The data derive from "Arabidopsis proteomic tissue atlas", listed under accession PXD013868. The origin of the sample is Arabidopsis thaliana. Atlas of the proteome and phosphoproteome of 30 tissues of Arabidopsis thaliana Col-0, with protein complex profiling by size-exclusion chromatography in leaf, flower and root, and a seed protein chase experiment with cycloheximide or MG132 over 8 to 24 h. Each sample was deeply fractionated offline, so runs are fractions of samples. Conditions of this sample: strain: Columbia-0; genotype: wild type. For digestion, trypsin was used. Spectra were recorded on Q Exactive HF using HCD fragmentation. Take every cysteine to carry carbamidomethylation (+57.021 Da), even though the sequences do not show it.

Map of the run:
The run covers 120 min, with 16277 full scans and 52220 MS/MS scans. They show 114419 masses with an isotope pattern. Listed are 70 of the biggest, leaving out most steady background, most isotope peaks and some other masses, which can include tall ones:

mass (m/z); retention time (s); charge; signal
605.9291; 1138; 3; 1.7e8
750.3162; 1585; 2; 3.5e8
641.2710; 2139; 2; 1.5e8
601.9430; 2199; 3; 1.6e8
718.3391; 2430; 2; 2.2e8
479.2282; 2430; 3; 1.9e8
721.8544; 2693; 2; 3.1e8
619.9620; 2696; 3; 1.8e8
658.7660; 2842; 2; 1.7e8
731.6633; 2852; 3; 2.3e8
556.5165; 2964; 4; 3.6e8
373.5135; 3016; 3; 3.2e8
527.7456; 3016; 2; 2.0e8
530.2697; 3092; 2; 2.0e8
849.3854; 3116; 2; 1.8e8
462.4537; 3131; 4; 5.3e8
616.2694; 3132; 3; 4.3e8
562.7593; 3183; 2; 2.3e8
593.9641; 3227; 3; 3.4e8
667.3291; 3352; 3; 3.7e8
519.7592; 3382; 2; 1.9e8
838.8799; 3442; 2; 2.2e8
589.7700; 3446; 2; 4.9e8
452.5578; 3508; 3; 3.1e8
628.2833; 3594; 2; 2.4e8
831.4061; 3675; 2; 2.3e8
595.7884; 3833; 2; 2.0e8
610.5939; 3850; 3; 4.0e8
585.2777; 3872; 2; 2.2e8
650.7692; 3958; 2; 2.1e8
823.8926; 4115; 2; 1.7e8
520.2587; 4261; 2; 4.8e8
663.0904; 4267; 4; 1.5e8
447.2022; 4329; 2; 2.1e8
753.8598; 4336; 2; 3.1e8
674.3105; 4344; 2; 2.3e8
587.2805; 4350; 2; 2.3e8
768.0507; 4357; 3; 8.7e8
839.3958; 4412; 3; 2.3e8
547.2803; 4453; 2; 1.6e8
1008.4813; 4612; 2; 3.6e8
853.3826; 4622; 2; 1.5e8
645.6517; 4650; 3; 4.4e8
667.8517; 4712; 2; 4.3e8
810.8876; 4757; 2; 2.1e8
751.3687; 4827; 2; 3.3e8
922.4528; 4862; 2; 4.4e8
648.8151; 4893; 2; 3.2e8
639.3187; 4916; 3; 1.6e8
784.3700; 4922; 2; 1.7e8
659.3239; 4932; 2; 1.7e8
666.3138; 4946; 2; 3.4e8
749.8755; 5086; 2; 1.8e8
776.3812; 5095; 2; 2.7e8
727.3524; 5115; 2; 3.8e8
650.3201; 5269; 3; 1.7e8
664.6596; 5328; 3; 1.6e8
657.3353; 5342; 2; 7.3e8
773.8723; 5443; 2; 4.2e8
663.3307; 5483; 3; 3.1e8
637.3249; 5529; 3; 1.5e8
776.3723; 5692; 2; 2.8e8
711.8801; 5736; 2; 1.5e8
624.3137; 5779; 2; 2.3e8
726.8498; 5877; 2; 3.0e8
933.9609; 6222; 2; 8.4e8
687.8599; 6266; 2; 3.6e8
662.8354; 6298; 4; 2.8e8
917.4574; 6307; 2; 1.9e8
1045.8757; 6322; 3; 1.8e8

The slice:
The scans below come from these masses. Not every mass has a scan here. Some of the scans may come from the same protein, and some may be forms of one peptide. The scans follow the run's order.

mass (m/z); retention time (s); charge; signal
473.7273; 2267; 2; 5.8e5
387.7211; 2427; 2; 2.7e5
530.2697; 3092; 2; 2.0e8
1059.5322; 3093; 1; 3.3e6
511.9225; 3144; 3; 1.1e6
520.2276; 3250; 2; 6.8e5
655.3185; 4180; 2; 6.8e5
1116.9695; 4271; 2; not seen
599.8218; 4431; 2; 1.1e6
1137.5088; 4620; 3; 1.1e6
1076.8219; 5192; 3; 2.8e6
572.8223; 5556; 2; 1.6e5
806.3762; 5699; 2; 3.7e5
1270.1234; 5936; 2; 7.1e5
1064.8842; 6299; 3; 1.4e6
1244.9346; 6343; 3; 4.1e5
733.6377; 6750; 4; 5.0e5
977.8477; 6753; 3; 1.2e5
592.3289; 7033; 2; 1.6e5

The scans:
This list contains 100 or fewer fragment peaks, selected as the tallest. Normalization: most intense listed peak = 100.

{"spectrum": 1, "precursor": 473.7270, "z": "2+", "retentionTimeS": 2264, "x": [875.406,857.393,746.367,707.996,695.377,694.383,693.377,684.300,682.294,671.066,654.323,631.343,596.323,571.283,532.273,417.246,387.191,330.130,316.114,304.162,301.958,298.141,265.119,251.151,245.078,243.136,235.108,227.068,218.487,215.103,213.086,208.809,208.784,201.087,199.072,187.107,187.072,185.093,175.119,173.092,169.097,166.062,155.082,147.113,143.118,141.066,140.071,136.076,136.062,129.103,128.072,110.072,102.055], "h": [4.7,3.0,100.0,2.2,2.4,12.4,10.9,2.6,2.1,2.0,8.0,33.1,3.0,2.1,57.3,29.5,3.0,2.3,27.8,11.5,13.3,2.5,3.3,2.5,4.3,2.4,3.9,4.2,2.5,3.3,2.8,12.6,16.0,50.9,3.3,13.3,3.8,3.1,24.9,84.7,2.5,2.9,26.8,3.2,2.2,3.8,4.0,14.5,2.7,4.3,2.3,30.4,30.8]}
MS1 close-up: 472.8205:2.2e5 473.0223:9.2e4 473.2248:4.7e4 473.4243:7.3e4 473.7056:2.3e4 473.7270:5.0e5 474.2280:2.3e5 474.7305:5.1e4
Annotation:
175.119  y1
304.162  y2
417.246  y3
532.273  y4
631.343  y5
746.367  y6
875.406  y7
201.087  b2
316.114  b3
857.393  y7-H2O
173.092  a2
187.107  internal DV-CO
215.103  internal DV
227.068  internal ED-H2O
243.136  internal LE
245.078  internal ED
330.130  internal DVD
102.055  imm. E
Candidates:
1) AEDVDLER	confident

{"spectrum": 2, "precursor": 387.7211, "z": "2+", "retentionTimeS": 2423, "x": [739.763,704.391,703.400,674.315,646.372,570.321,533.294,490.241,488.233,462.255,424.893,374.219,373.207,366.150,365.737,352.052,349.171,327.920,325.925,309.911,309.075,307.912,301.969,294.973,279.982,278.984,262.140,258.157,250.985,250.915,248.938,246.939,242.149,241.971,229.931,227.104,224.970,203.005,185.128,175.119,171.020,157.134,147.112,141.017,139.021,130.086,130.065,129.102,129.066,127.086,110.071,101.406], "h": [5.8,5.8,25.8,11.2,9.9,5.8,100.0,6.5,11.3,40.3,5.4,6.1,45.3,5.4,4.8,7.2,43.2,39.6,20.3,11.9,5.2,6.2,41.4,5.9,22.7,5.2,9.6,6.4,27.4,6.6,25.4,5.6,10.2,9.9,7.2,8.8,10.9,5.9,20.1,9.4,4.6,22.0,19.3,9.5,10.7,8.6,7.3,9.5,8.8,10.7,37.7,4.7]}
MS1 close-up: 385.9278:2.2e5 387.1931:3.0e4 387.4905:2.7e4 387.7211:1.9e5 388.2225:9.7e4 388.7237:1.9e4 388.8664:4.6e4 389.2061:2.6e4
Annotation:
147.112  y1
262.140  y2
349.171  y3
462.255  y4
533.294  y5
646.372  y6
703.400  y7
129.066  b2
242.149  b3
129.102  y1-H2O
130.086  y1-NH3
Candidates:
1) AGIALSDK	confident

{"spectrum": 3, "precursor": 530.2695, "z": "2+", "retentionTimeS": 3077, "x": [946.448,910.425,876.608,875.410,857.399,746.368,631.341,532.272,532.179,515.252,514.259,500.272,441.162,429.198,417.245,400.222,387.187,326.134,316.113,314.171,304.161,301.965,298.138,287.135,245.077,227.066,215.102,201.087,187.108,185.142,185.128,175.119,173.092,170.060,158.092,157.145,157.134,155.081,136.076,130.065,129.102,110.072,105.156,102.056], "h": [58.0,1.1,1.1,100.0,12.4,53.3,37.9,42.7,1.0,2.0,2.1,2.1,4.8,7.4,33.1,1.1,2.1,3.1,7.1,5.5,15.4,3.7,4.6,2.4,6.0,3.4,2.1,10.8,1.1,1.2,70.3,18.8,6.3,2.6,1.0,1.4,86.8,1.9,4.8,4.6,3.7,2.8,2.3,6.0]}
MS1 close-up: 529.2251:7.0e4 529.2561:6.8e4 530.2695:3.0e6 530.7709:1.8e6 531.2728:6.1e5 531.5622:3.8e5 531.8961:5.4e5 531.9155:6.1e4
Against scan 1, the neutral mass is about 113.09 Da heavier. The peaks in common include scan 1's y1, y2, y3, y4, y5, y6 and y7. Shifted by that mass: that scan's b2 to 314.171 (b3 here), b3 to 429.198 (b4 here).
Annotation:
175.119  y1
304.161  y2
417.245  y3
532.272  y4
631.341  y5
746.368  y6
875.410  y7
946.448  y8
185.128  b2
314.171  b3
429.198  b4
158.092  y1-NH3
287.135  y2-NH3
400.222  y3-NH3
514.259  y4-H2O
857.399  y7-H2O
157.134  a2
173.092  internal AE-CO
187.108  internal DV-CO
201.087  internal AE
215.102  internal DV
227.066  internal ED-H2O
245.077  internal ED
316.113  internal AED
102.056  imm. E
Candidates:
1) LAEDVDLER	confident

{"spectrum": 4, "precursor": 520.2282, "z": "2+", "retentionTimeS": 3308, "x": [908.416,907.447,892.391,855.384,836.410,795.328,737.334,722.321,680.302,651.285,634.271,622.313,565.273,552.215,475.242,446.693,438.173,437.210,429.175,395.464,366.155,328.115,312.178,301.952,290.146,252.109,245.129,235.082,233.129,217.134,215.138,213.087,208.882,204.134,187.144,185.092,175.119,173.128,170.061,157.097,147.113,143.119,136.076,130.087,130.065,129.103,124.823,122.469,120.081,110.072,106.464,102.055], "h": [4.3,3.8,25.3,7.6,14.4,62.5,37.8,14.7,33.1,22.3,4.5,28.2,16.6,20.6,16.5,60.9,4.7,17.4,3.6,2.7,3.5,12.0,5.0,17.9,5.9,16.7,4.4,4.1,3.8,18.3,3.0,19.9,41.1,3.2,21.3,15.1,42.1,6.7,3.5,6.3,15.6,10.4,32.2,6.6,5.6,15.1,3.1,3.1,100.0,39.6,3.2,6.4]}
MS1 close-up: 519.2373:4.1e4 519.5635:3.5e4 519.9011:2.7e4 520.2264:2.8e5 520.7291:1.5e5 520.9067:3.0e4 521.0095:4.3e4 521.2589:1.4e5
Annotation:
175.119  y1
290.146  y2
437.210  y3
565.273  y4
680.302  y5
795.328  y6
892.391  y7
446.693  y7++
245.129  b2
217.134  a2
185.092  internal PD-CO
213.087  internal PD
328.115  internal PDD
120.081  imm. F
Candidates:
1) FPDDQFDR	confident

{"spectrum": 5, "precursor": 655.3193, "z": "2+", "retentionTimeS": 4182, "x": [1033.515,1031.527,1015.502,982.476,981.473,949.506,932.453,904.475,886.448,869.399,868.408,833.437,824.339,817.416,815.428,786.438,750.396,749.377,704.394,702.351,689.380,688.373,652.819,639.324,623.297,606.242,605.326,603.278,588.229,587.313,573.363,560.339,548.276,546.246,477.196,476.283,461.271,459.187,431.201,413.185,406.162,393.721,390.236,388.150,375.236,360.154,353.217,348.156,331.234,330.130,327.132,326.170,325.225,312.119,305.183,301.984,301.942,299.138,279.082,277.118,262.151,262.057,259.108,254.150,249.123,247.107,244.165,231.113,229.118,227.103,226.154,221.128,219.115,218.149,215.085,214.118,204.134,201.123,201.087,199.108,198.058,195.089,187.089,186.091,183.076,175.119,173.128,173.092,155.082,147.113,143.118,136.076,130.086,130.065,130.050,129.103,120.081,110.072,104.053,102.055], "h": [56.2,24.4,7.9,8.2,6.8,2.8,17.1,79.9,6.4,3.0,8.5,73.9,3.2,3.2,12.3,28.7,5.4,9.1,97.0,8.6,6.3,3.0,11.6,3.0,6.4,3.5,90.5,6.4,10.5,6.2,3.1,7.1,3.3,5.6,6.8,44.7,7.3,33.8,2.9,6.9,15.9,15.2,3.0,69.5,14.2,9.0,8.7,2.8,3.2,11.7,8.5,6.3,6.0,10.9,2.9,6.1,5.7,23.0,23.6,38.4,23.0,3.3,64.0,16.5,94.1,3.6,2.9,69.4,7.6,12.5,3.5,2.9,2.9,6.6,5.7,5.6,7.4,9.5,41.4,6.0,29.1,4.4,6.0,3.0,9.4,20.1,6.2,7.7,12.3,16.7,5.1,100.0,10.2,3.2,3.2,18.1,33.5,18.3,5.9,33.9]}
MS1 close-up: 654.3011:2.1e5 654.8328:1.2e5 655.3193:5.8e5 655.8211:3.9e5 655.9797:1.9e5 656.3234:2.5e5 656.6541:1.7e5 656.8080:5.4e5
Annotation:
175.119  y1
262.151  y2
375.236  y3
476.283  y4
605.326  y5
704.394  y6
833.437  y7
904.475  y8
1033.515  y9
277.118  b2
406.162  b3
477.196  b4
606.242  b5
587.313  y5-H2O
815.428  y7-H2O
1015.502  y9-H2O
259.108  b2-H2O
388.150  b3-H2O
459.187  b4-H2O
588.229  b5-H2O
102.055  a1
249.123  a2
173.092  internal EA-CO
173.128  internal LS-CO
183.076  internal EA-H2O
201.087  internal EA
201.123  internal LS
229.118  internal EV
312.119  internal EAE-H2O
330.130  internal EAE
348.156  internal FEA
120.081  imm. F
Candidates:
1) EFEAEVETLSR	confident

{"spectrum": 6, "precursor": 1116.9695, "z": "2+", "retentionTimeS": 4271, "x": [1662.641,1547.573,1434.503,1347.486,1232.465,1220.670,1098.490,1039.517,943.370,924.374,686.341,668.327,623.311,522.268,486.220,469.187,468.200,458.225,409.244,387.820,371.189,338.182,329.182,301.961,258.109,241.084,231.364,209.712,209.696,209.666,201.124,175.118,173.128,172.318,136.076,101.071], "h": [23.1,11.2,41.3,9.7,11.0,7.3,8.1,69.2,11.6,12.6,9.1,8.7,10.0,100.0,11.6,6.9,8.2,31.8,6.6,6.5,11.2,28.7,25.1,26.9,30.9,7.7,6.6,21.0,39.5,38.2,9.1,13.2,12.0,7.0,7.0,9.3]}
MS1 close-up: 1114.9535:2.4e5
Annotation:
175.118  y1
338.182  y2
522.268  y4
623.311  y5
943.370  y7
1232.465  y9
1347.486  y10
1434.503  y11
1547.573  y12
1662.641  y13
201.124  b2
329.182  b3
458.225  b4
686.341  b6
668.327  b6-H2O
173.128  a2
258.109  internal QE
486.220  internal QELD
101.071  imm. Q
136.076  imm. Y
Candidates:
1) SIQELDLSDCECCTPSYR	confident

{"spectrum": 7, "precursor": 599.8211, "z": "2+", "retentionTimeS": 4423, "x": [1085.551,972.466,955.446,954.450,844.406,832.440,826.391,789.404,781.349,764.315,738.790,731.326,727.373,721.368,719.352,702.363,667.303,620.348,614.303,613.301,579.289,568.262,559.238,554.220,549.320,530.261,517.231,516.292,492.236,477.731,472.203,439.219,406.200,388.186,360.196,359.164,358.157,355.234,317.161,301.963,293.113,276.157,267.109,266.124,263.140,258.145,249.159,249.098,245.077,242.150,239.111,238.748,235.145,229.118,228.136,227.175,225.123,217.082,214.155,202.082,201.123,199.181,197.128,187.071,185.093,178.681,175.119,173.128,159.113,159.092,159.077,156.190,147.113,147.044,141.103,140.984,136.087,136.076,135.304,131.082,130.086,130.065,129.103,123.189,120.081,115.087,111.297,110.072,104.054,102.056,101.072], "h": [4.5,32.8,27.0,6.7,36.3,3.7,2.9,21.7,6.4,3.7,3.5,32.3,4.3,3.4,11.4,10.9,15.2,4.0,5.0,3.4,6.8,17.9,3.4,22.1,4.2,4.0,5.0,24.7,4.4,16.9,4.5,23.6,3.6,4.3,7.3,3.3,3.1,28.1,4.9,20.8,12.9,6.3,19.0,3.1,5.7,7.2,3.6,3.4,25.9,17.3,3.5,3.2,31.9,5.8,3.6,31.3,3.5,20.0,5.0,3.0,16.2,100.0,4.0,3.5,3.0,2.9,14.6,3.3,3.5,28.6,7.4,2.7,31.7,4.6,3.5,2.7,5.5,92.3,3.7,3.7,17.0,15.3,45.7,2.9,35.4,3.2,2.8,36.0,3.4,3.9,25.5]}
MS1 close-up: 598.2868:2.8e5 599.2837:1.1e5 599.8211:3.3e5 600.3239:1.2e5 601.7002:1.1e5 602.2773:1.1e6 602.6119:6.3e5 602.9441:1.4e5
Annotation:
147.113  y1
276.157  y2
439.219  y3
568.262  y4
731.326  y5
844.406  y6
972.466  y7
1085.551  y8
227.175  b2
355.234  b3
129.103  y1-H2O
130.086  y1-NH3
258.145  y2-H2O
826.391  y6-H2O
954.450  y7-H2O
955.446  y7-NH3
477.731  y7-H2O++
199.181  a2
214.155  internal LQ-CO
242.150  internal LQ
293.113  internal YE
388.186  internal LYE-H2O
406.200  internal LYE
101.072  imm. Q
102.056  imm. E
136.076  imm. Y
Candidates:
1) LLQLYEYEK	confident

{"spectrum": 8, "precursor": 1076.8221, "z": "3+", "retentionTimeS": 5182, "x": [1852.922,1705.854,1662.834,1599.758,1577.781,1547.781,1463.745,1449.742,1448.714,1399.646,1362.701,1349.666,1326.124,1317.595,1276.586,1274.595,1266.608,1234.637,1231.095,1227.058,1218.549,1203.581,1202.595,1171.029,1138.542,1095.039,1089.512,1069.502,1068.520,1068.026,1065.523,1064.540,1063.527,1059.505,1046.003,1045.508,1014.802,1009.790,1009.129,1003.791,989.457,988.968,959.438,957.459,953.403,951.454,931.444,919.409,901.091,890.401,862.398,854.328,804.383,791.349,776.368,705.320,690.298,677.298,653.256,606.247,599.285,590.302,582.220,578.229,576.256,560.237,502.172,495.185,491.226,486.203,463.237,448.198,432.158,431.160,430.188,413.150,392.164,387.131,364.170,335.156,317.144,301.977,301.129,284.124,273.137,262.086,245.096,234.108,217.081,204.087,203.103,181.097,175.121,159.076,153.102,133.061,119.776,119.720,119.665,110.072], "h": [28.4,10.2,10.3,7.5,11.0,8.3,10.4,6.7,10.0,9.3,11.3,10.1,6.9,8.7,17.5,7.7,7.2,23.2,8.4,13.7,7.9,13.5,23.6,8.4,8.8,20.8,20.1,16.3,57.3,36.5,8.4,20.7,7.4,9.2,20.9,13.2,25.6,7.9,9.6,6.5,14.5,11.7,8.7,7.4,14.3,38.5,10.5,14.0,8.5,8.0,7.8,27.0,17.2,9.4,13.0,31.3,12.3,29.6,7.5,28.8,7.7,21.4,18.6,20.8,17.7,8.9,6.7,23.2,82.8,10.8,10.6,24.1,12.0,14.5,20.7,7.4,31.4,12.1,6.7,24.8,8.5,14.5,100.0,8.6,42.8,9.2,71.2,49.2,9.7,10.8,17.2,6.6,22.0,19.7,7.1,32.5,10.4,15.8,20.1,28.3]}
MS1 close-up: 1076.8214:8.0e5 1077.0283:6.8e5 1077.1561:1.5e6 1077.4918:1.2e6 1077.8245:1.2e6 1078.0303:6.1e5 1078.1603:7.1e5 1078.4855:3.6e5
Annotation:
133.061  y1
234.108  y2
335.156  y3
495.185  y4
582.220  y5
653.256  y6
854.328  y8
953.403  y9
1227.058  y22++
1276.586  y23++
1326.124  y24++
1399.646  y25++
1014.802  y27+++
284.124  b3
431.160  b4
578.229  b5
677.298  b6
776.368  b7
1138.542  b20++
217.081  y2-NH3
317.144  y3-H2O
1218.549  y22-NH3++
1317.595  y24-NH3++
413.150  b4-H2O
159.076  a2
392.164  internal PM[Oxidation]F
590.302  internal PM[Oxidation]FVV
110.072  imm. H
Candidates:
1) DAPM[Oxidation]FVVGVNEHEYKSDLDIVSNASCTTN	fairly confident

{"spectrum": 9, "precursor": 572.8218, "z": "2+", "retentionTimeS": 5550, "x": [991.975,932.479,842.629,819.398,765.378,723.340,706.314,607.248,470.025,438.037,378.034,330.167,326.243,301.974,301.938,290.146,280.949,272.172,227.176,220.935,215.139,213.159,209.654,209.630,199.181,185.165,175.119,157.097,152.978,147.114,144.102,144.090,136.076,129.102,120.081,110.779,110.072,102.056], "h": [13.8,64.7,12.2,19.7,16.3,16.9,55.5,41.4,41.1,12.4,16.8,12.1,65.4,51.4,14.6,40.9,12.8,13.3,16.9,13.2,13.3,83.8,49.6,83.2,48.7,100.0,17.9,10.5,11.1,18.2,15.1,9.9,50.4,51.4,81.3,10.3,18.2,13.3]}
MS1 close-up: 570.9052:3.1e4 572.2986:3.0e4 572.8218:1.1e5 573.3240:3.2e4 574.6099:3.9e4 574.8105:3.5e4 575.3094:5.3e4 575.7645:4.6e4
Annotation: no ion series assigned
Candidates: unassigned

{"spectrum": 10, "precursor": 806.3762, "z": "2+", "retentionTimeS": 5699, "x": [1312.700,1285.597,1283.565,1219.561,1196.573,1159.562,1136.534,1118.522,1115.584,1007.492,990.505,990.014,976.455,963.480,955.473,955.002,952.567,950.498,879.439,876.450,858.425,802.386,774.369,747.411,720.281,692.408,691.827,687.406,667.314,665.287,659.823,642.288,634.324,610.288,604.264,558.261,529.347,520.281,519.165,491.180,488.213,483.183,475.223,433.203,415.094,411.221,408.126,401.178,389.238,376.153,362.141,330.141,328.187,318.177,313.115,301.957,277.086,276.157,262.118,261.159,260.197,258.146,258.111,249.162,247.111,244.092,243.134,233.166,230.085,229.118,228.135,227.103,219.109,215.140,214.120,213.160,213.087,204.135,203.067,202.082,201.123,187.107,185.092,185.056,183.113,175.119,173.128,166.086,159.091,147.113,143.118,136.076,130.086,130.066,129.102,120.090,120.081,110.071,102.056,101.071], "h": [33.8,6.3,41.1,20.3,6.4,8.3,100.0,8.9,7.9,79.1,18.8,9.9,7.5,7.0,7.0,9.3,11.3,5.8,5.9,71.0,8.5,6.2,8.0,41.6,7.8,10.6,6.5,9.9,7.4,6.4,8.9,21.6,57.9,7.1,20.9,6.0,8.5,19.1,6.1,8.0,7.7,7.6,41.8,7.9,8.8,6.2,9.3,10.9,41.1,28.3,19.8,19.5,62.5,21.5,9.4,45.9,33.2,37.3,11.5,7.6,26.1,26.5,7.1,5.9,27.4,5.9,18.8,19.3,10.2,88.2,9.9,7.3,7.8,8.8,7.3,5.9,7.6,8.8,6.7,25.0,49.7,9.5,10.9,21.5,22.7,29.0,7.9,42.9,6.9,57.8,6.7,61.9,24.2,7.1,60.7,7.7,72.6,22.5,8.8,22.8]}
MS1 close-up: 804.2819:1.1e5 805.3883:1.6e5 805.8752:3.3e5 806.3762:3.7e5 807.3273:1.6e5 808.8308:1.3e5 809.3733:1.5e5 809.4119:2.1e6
Annotation: no ion series assigned
Candidates: unidentified

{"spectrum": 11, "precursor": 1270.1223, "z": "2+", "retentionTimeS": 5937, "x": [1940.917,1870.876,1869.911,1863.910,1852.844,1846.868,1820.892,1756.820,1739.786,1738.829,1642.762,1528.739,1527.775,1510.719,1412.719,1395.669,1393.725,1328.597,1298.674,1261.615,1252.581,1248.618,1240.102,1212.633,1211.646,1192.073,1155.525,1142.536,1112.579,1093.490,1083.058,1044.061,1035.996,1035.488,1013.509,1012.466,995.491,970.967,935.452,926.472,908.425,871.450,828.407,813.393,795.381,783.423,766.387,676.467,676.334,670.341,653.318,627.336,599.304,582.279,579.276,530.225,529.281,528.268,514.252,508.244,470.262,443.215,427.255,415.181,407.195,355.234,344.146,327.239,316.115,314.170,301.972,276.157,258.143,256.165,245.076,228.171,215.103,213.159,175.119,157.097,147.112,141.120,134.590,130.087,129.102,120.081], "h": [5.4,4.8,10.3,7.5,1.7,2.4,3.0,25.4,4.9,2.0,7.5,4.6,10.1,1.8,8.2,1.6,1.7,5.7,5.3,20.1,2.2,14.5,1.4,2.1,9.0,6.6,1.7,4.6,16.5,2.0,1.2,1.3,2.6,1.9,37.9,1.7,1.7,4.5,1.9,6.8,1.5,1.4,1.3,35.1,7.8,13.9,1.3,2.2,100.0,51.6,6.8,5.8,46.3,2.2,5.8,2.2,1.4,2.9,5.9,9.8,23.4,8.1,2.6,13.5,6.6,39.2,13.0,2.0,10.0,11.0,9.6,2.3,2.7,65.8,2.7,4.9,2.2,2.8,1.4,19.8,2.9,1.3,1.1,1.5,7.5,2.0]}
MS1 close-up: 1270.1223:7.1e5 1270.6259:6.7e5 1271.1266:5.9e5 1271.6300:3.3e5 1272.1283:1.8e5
Annotation:
147.112  y1
276.157  y2
407.195  y3
508.244  y4
579.276  y5
676.334  y6
813.393  y7
926.472  y8
1013.509  y9
1112.579  y10
1211.646  y11
1298.674  y12
1412.719  y13
1642.762  y15
1756.820  y16
1869.911  y17
935.452  y17++
1940.917  y18
970.967  y18++
1035.488  y19++
1142.536  y21++
1192.073  y22++
157.097  b1
256.165  b2
355.234  b3
470.262  b4
599.304  b5
670.341  b6
783.423  b7
1328.597  b12
1863.910  b17
130.087  y1-NH3
258.143  y2-H2O
795.381  y7-H2O
995.491  y9-H2O
1510.719  y14-NH3
1739.786  y16-NH3
1846.868  b17-NH3
129.102  a1
228.171  a2
327.239  a3
1261.615  prec-NH3++
215.103  internal VD
245.076  internal DE
314.170  internal VVD
316.115  internal DEA
344.146  internal VDE
415.181  internal VDEA
443.215  internal VVDE
530.225  internal PATME
1035.996  y19++ M+1
Candidates:
1) [Carbamyl]-LVVDEAINDDNSVVSLHPATMEK	fairly confident

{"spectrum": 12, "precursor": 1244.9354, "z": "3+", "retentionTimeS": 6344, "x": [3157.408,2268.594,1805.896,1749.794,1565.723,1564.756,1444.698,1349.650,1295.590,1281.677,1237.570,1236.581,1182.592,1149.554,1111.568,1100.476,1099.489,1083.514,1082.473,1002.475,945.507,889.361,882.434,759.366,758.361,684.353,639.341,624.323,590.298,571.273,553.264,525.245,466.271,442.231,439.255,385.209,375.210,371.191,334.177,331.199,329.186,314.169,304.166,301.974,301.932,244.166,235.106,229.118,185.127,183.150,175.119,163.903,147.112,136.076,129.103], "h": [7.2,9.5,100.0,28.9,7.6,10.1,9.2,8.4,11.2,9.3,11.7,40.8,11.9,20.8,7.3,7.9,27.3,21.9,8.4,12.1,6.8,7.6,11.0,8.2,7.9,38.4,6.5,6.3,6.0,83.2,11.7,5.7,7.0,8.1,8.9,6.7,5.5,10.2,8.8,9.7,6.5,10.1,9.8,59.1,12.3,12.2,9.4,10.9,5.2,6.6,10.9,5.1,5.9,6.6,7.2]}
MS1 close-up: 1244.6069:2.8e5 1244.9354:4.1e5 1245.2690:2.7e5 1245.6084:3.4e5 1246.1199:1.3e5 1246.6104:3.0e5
Annotation:
147.112  y1
244.166  y2
331.199  y3
1002.475  y9
1149.554  y10
1236.581  y11
1349.650  y12
1564.756  y14
889.361  b8
1099.489  b10
1295.590  b12
129.103  y1-H2O
314.169  y3-NH3
235.106  b4-H2O++
1082.473  b10-NH3
3157.408  b29-H2O
136.076  imm. Y
Candidates:
1) NEKDDASEPLPVYQQAVNGISQISFGEEENLSPK	fairly confident

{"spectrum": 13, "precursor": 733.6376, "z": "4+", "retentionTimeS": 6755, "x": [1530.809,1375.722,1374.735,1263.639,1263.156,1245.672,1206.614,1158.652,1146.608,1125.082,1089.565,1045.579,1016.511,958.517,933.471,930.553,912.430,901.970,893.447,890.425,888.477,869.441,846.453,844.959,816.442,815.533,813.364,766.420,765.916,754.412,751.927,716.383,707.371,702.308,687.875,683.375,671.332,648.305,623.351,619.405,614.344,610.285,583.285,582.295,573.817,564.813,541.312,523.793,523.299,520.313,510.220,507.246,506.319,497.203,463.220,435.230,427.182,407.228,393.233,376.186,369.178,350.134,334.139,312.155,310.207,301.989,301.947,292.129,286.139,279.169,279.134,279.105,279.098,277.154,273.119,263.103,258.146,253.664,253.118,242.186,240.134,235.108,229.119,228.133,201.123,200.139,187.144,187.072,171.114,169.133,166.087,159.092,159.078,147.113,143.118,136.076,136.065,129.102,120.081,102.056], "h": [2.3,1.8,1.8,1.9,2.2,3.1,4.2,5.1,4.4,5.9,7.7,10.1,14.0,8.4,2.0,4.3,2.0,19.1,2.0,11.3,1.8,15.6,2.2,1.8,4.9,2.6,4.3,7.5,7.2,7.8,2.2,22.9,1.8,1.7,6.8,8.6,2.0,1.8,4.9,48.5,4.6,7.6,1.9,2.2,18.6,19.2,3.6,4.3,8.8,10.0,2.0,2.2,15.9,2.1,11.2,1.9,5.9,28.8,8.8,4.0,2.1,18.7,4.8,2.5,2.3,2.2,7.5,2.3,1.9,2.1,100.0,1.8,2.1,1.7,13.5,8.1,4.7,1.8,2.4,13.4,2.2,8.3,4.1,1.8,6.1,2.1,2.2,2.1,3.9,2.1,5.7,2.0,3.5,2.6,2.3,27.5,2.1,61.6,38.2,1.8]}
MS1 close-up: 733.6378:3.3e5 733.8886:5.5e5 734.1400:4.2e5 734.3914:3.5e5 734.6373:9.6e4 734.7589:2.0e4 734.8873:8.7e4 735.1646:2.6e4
Annotation:
279.134  y2
407.228  y3
520.313  y4
683.375  y5
754.412  y6
869.441  y7
435.230  y7++
1016.511  y8
893.447  y16++
393.233  b3
506.319  b4
253.664  b4++
619.405  b5
310.207  b5++
815.533  b7
930.553  b8
1045.579  b9
523.299  b9++
573.817  b10++
623.351  b11++
1374.735  b12
687.875  b12++
716.383  b13++
1530.809  b14
765.916  b14++
816.442  b15++
844.959  b16++
901.970  b17++
958.517  b18++
1089.565  b20++
1125.082  b21++
1206.614  b22++
1263.156  b23++
1375.722  b25++
120.081  b2-NH3++
564.813  b10-H2O++
614.344  b11-H2O++
707.371  b13-H2O++
159.078  internal TG
187.072  internal EG
200.139  internal NL-CO
201.123  internal TV
228.133  internal NL
229.119  internal VE
235.108  internal AY
240.134  internal GVT-H2O
242.186  internal LK
258.146  internal GVT
263.103  internal FD
273.119  internal TGN
277.154  internal YL
286.139  internal VEG
312.155  internal PVD
334.139  internal FDA
350.134  internal DAY
376.186  internal LFD
427.182  internal PVDD
463.220  internal DAYL
497.203  internal FDAY
102.056  imm. E
136.076  imm. Y
766.420  b14++ M+1
Candidates:
1) RVHILPVDDTVEGVTGNLFDAYLKPY	confident

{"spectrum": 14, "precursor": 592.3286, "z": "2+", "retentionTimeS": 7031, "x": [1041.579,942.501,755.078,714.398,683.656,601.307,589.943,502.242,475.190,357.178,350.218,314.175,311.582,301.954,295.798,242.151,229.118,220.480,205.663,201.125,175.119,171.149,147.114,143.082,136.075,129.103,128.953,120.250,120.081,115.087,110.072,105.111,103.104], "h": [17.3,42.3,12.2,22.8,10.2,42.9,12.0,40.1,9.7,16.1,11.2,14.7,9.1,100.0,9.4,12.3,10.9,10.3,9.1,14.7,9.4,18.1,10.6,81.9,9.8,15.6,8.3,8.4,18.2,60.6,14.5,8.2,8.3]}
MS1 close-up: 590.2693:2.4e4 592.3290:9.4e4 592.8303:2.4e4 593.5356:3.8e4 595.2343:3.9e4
Annotation:
147.114  y1
502.242  y4
601.307  y5
714.398  y6
942.501  y8
1041.579  y9
143.082  b1
242.151  b2
357.178  b3
129.103  y1-H2O
115.087  a1
201.125  internal DL-CO
229.118  internal DL
350.218  internal IVH
110.072  imm. H
Candidates:
1) [Carbamyl]-VVDLIVHMSK	leaning

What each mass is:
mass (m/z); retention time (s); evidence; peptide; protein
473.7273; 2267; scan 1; AEDVDLER; CDC48A (or a close relative)
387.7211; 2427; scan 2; AGIALSDK; GAPC1 (or a close relative)
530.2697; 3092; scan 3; LAEDVDLER; CDC48A (or a close relative)
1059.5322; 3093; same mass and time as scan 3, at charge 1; LAEDVDLER; CDC48A (or a close relative)
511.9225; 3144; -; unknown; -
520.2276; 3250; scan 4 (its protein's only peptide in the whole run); FPDDQFDR; Malectin-like domain-containing protein (A0A178V9S5) (rests on one peptide)
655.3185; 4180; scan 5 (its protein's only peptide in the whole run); EFEAEVETLSR; PSKR1 (rests on one peptide)
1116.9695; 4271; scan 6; SIQELDLSDCECCTPSYR; SNL1
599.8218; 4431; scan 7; LLQLYEYEK; SNL1
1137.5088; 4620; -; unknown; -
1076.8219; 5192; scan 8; DAPM[Oxidation]FVVGVNEHEYKSDLDIVSNASCTTN; GAPC1 (or a close relative)
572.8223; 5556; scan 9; unknown; -
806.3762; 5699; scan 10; unknown; -
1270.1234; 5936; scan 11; [Carbamyl]-LVVDEAINDDNSVVSLHPATMEK; CDC48A
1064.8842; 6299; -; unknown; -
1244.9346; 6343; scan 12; NEKDDASEPLPVYQQAVNGISQISFGEEENLSPK; N-lysine methyltransferase (F4IA48)
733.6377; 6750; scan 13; RVHILPVDDTVEGVTGNLFDAYLKPY; CDC48A (or a close relative)
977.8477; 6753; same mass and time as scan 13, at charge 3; RVHILPVDDTVEGVTGNLFDAYLKPY; CDC48A (or a close relative)
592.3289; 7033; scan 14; [Carbamyl]-VVDLIVHMSK (uncertain); GAPC1 (or a close relative), if the peptide is right

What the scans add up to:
- Scans 1, 3, 11 and 13: 4 peptides of Cell division control protein 48 homolog A (CDC48A, P54609). These scans cover residues 30-52, 117-142 and 393-401 of its 809 residues. 3 of the peptides could also come from a close relative.
- Scans 2 and 8: 2 peptides of Glyceraldehyde-3-phosphate dehydrogenase GAPC1, cytosolic (GAPC1, P25858). These scans cover residues 131-159 and 303-310 of its 338 residues. Each could also come from a close relative. Scan 14 may belong here too.
- Scans 6 and 7: 2 peptides of Paired amphipathic helix protein Sin3-like 1 (SNL1, Q9SRH9). These scans cover residues 459-476 and 1207-1215 of its 1372 residues.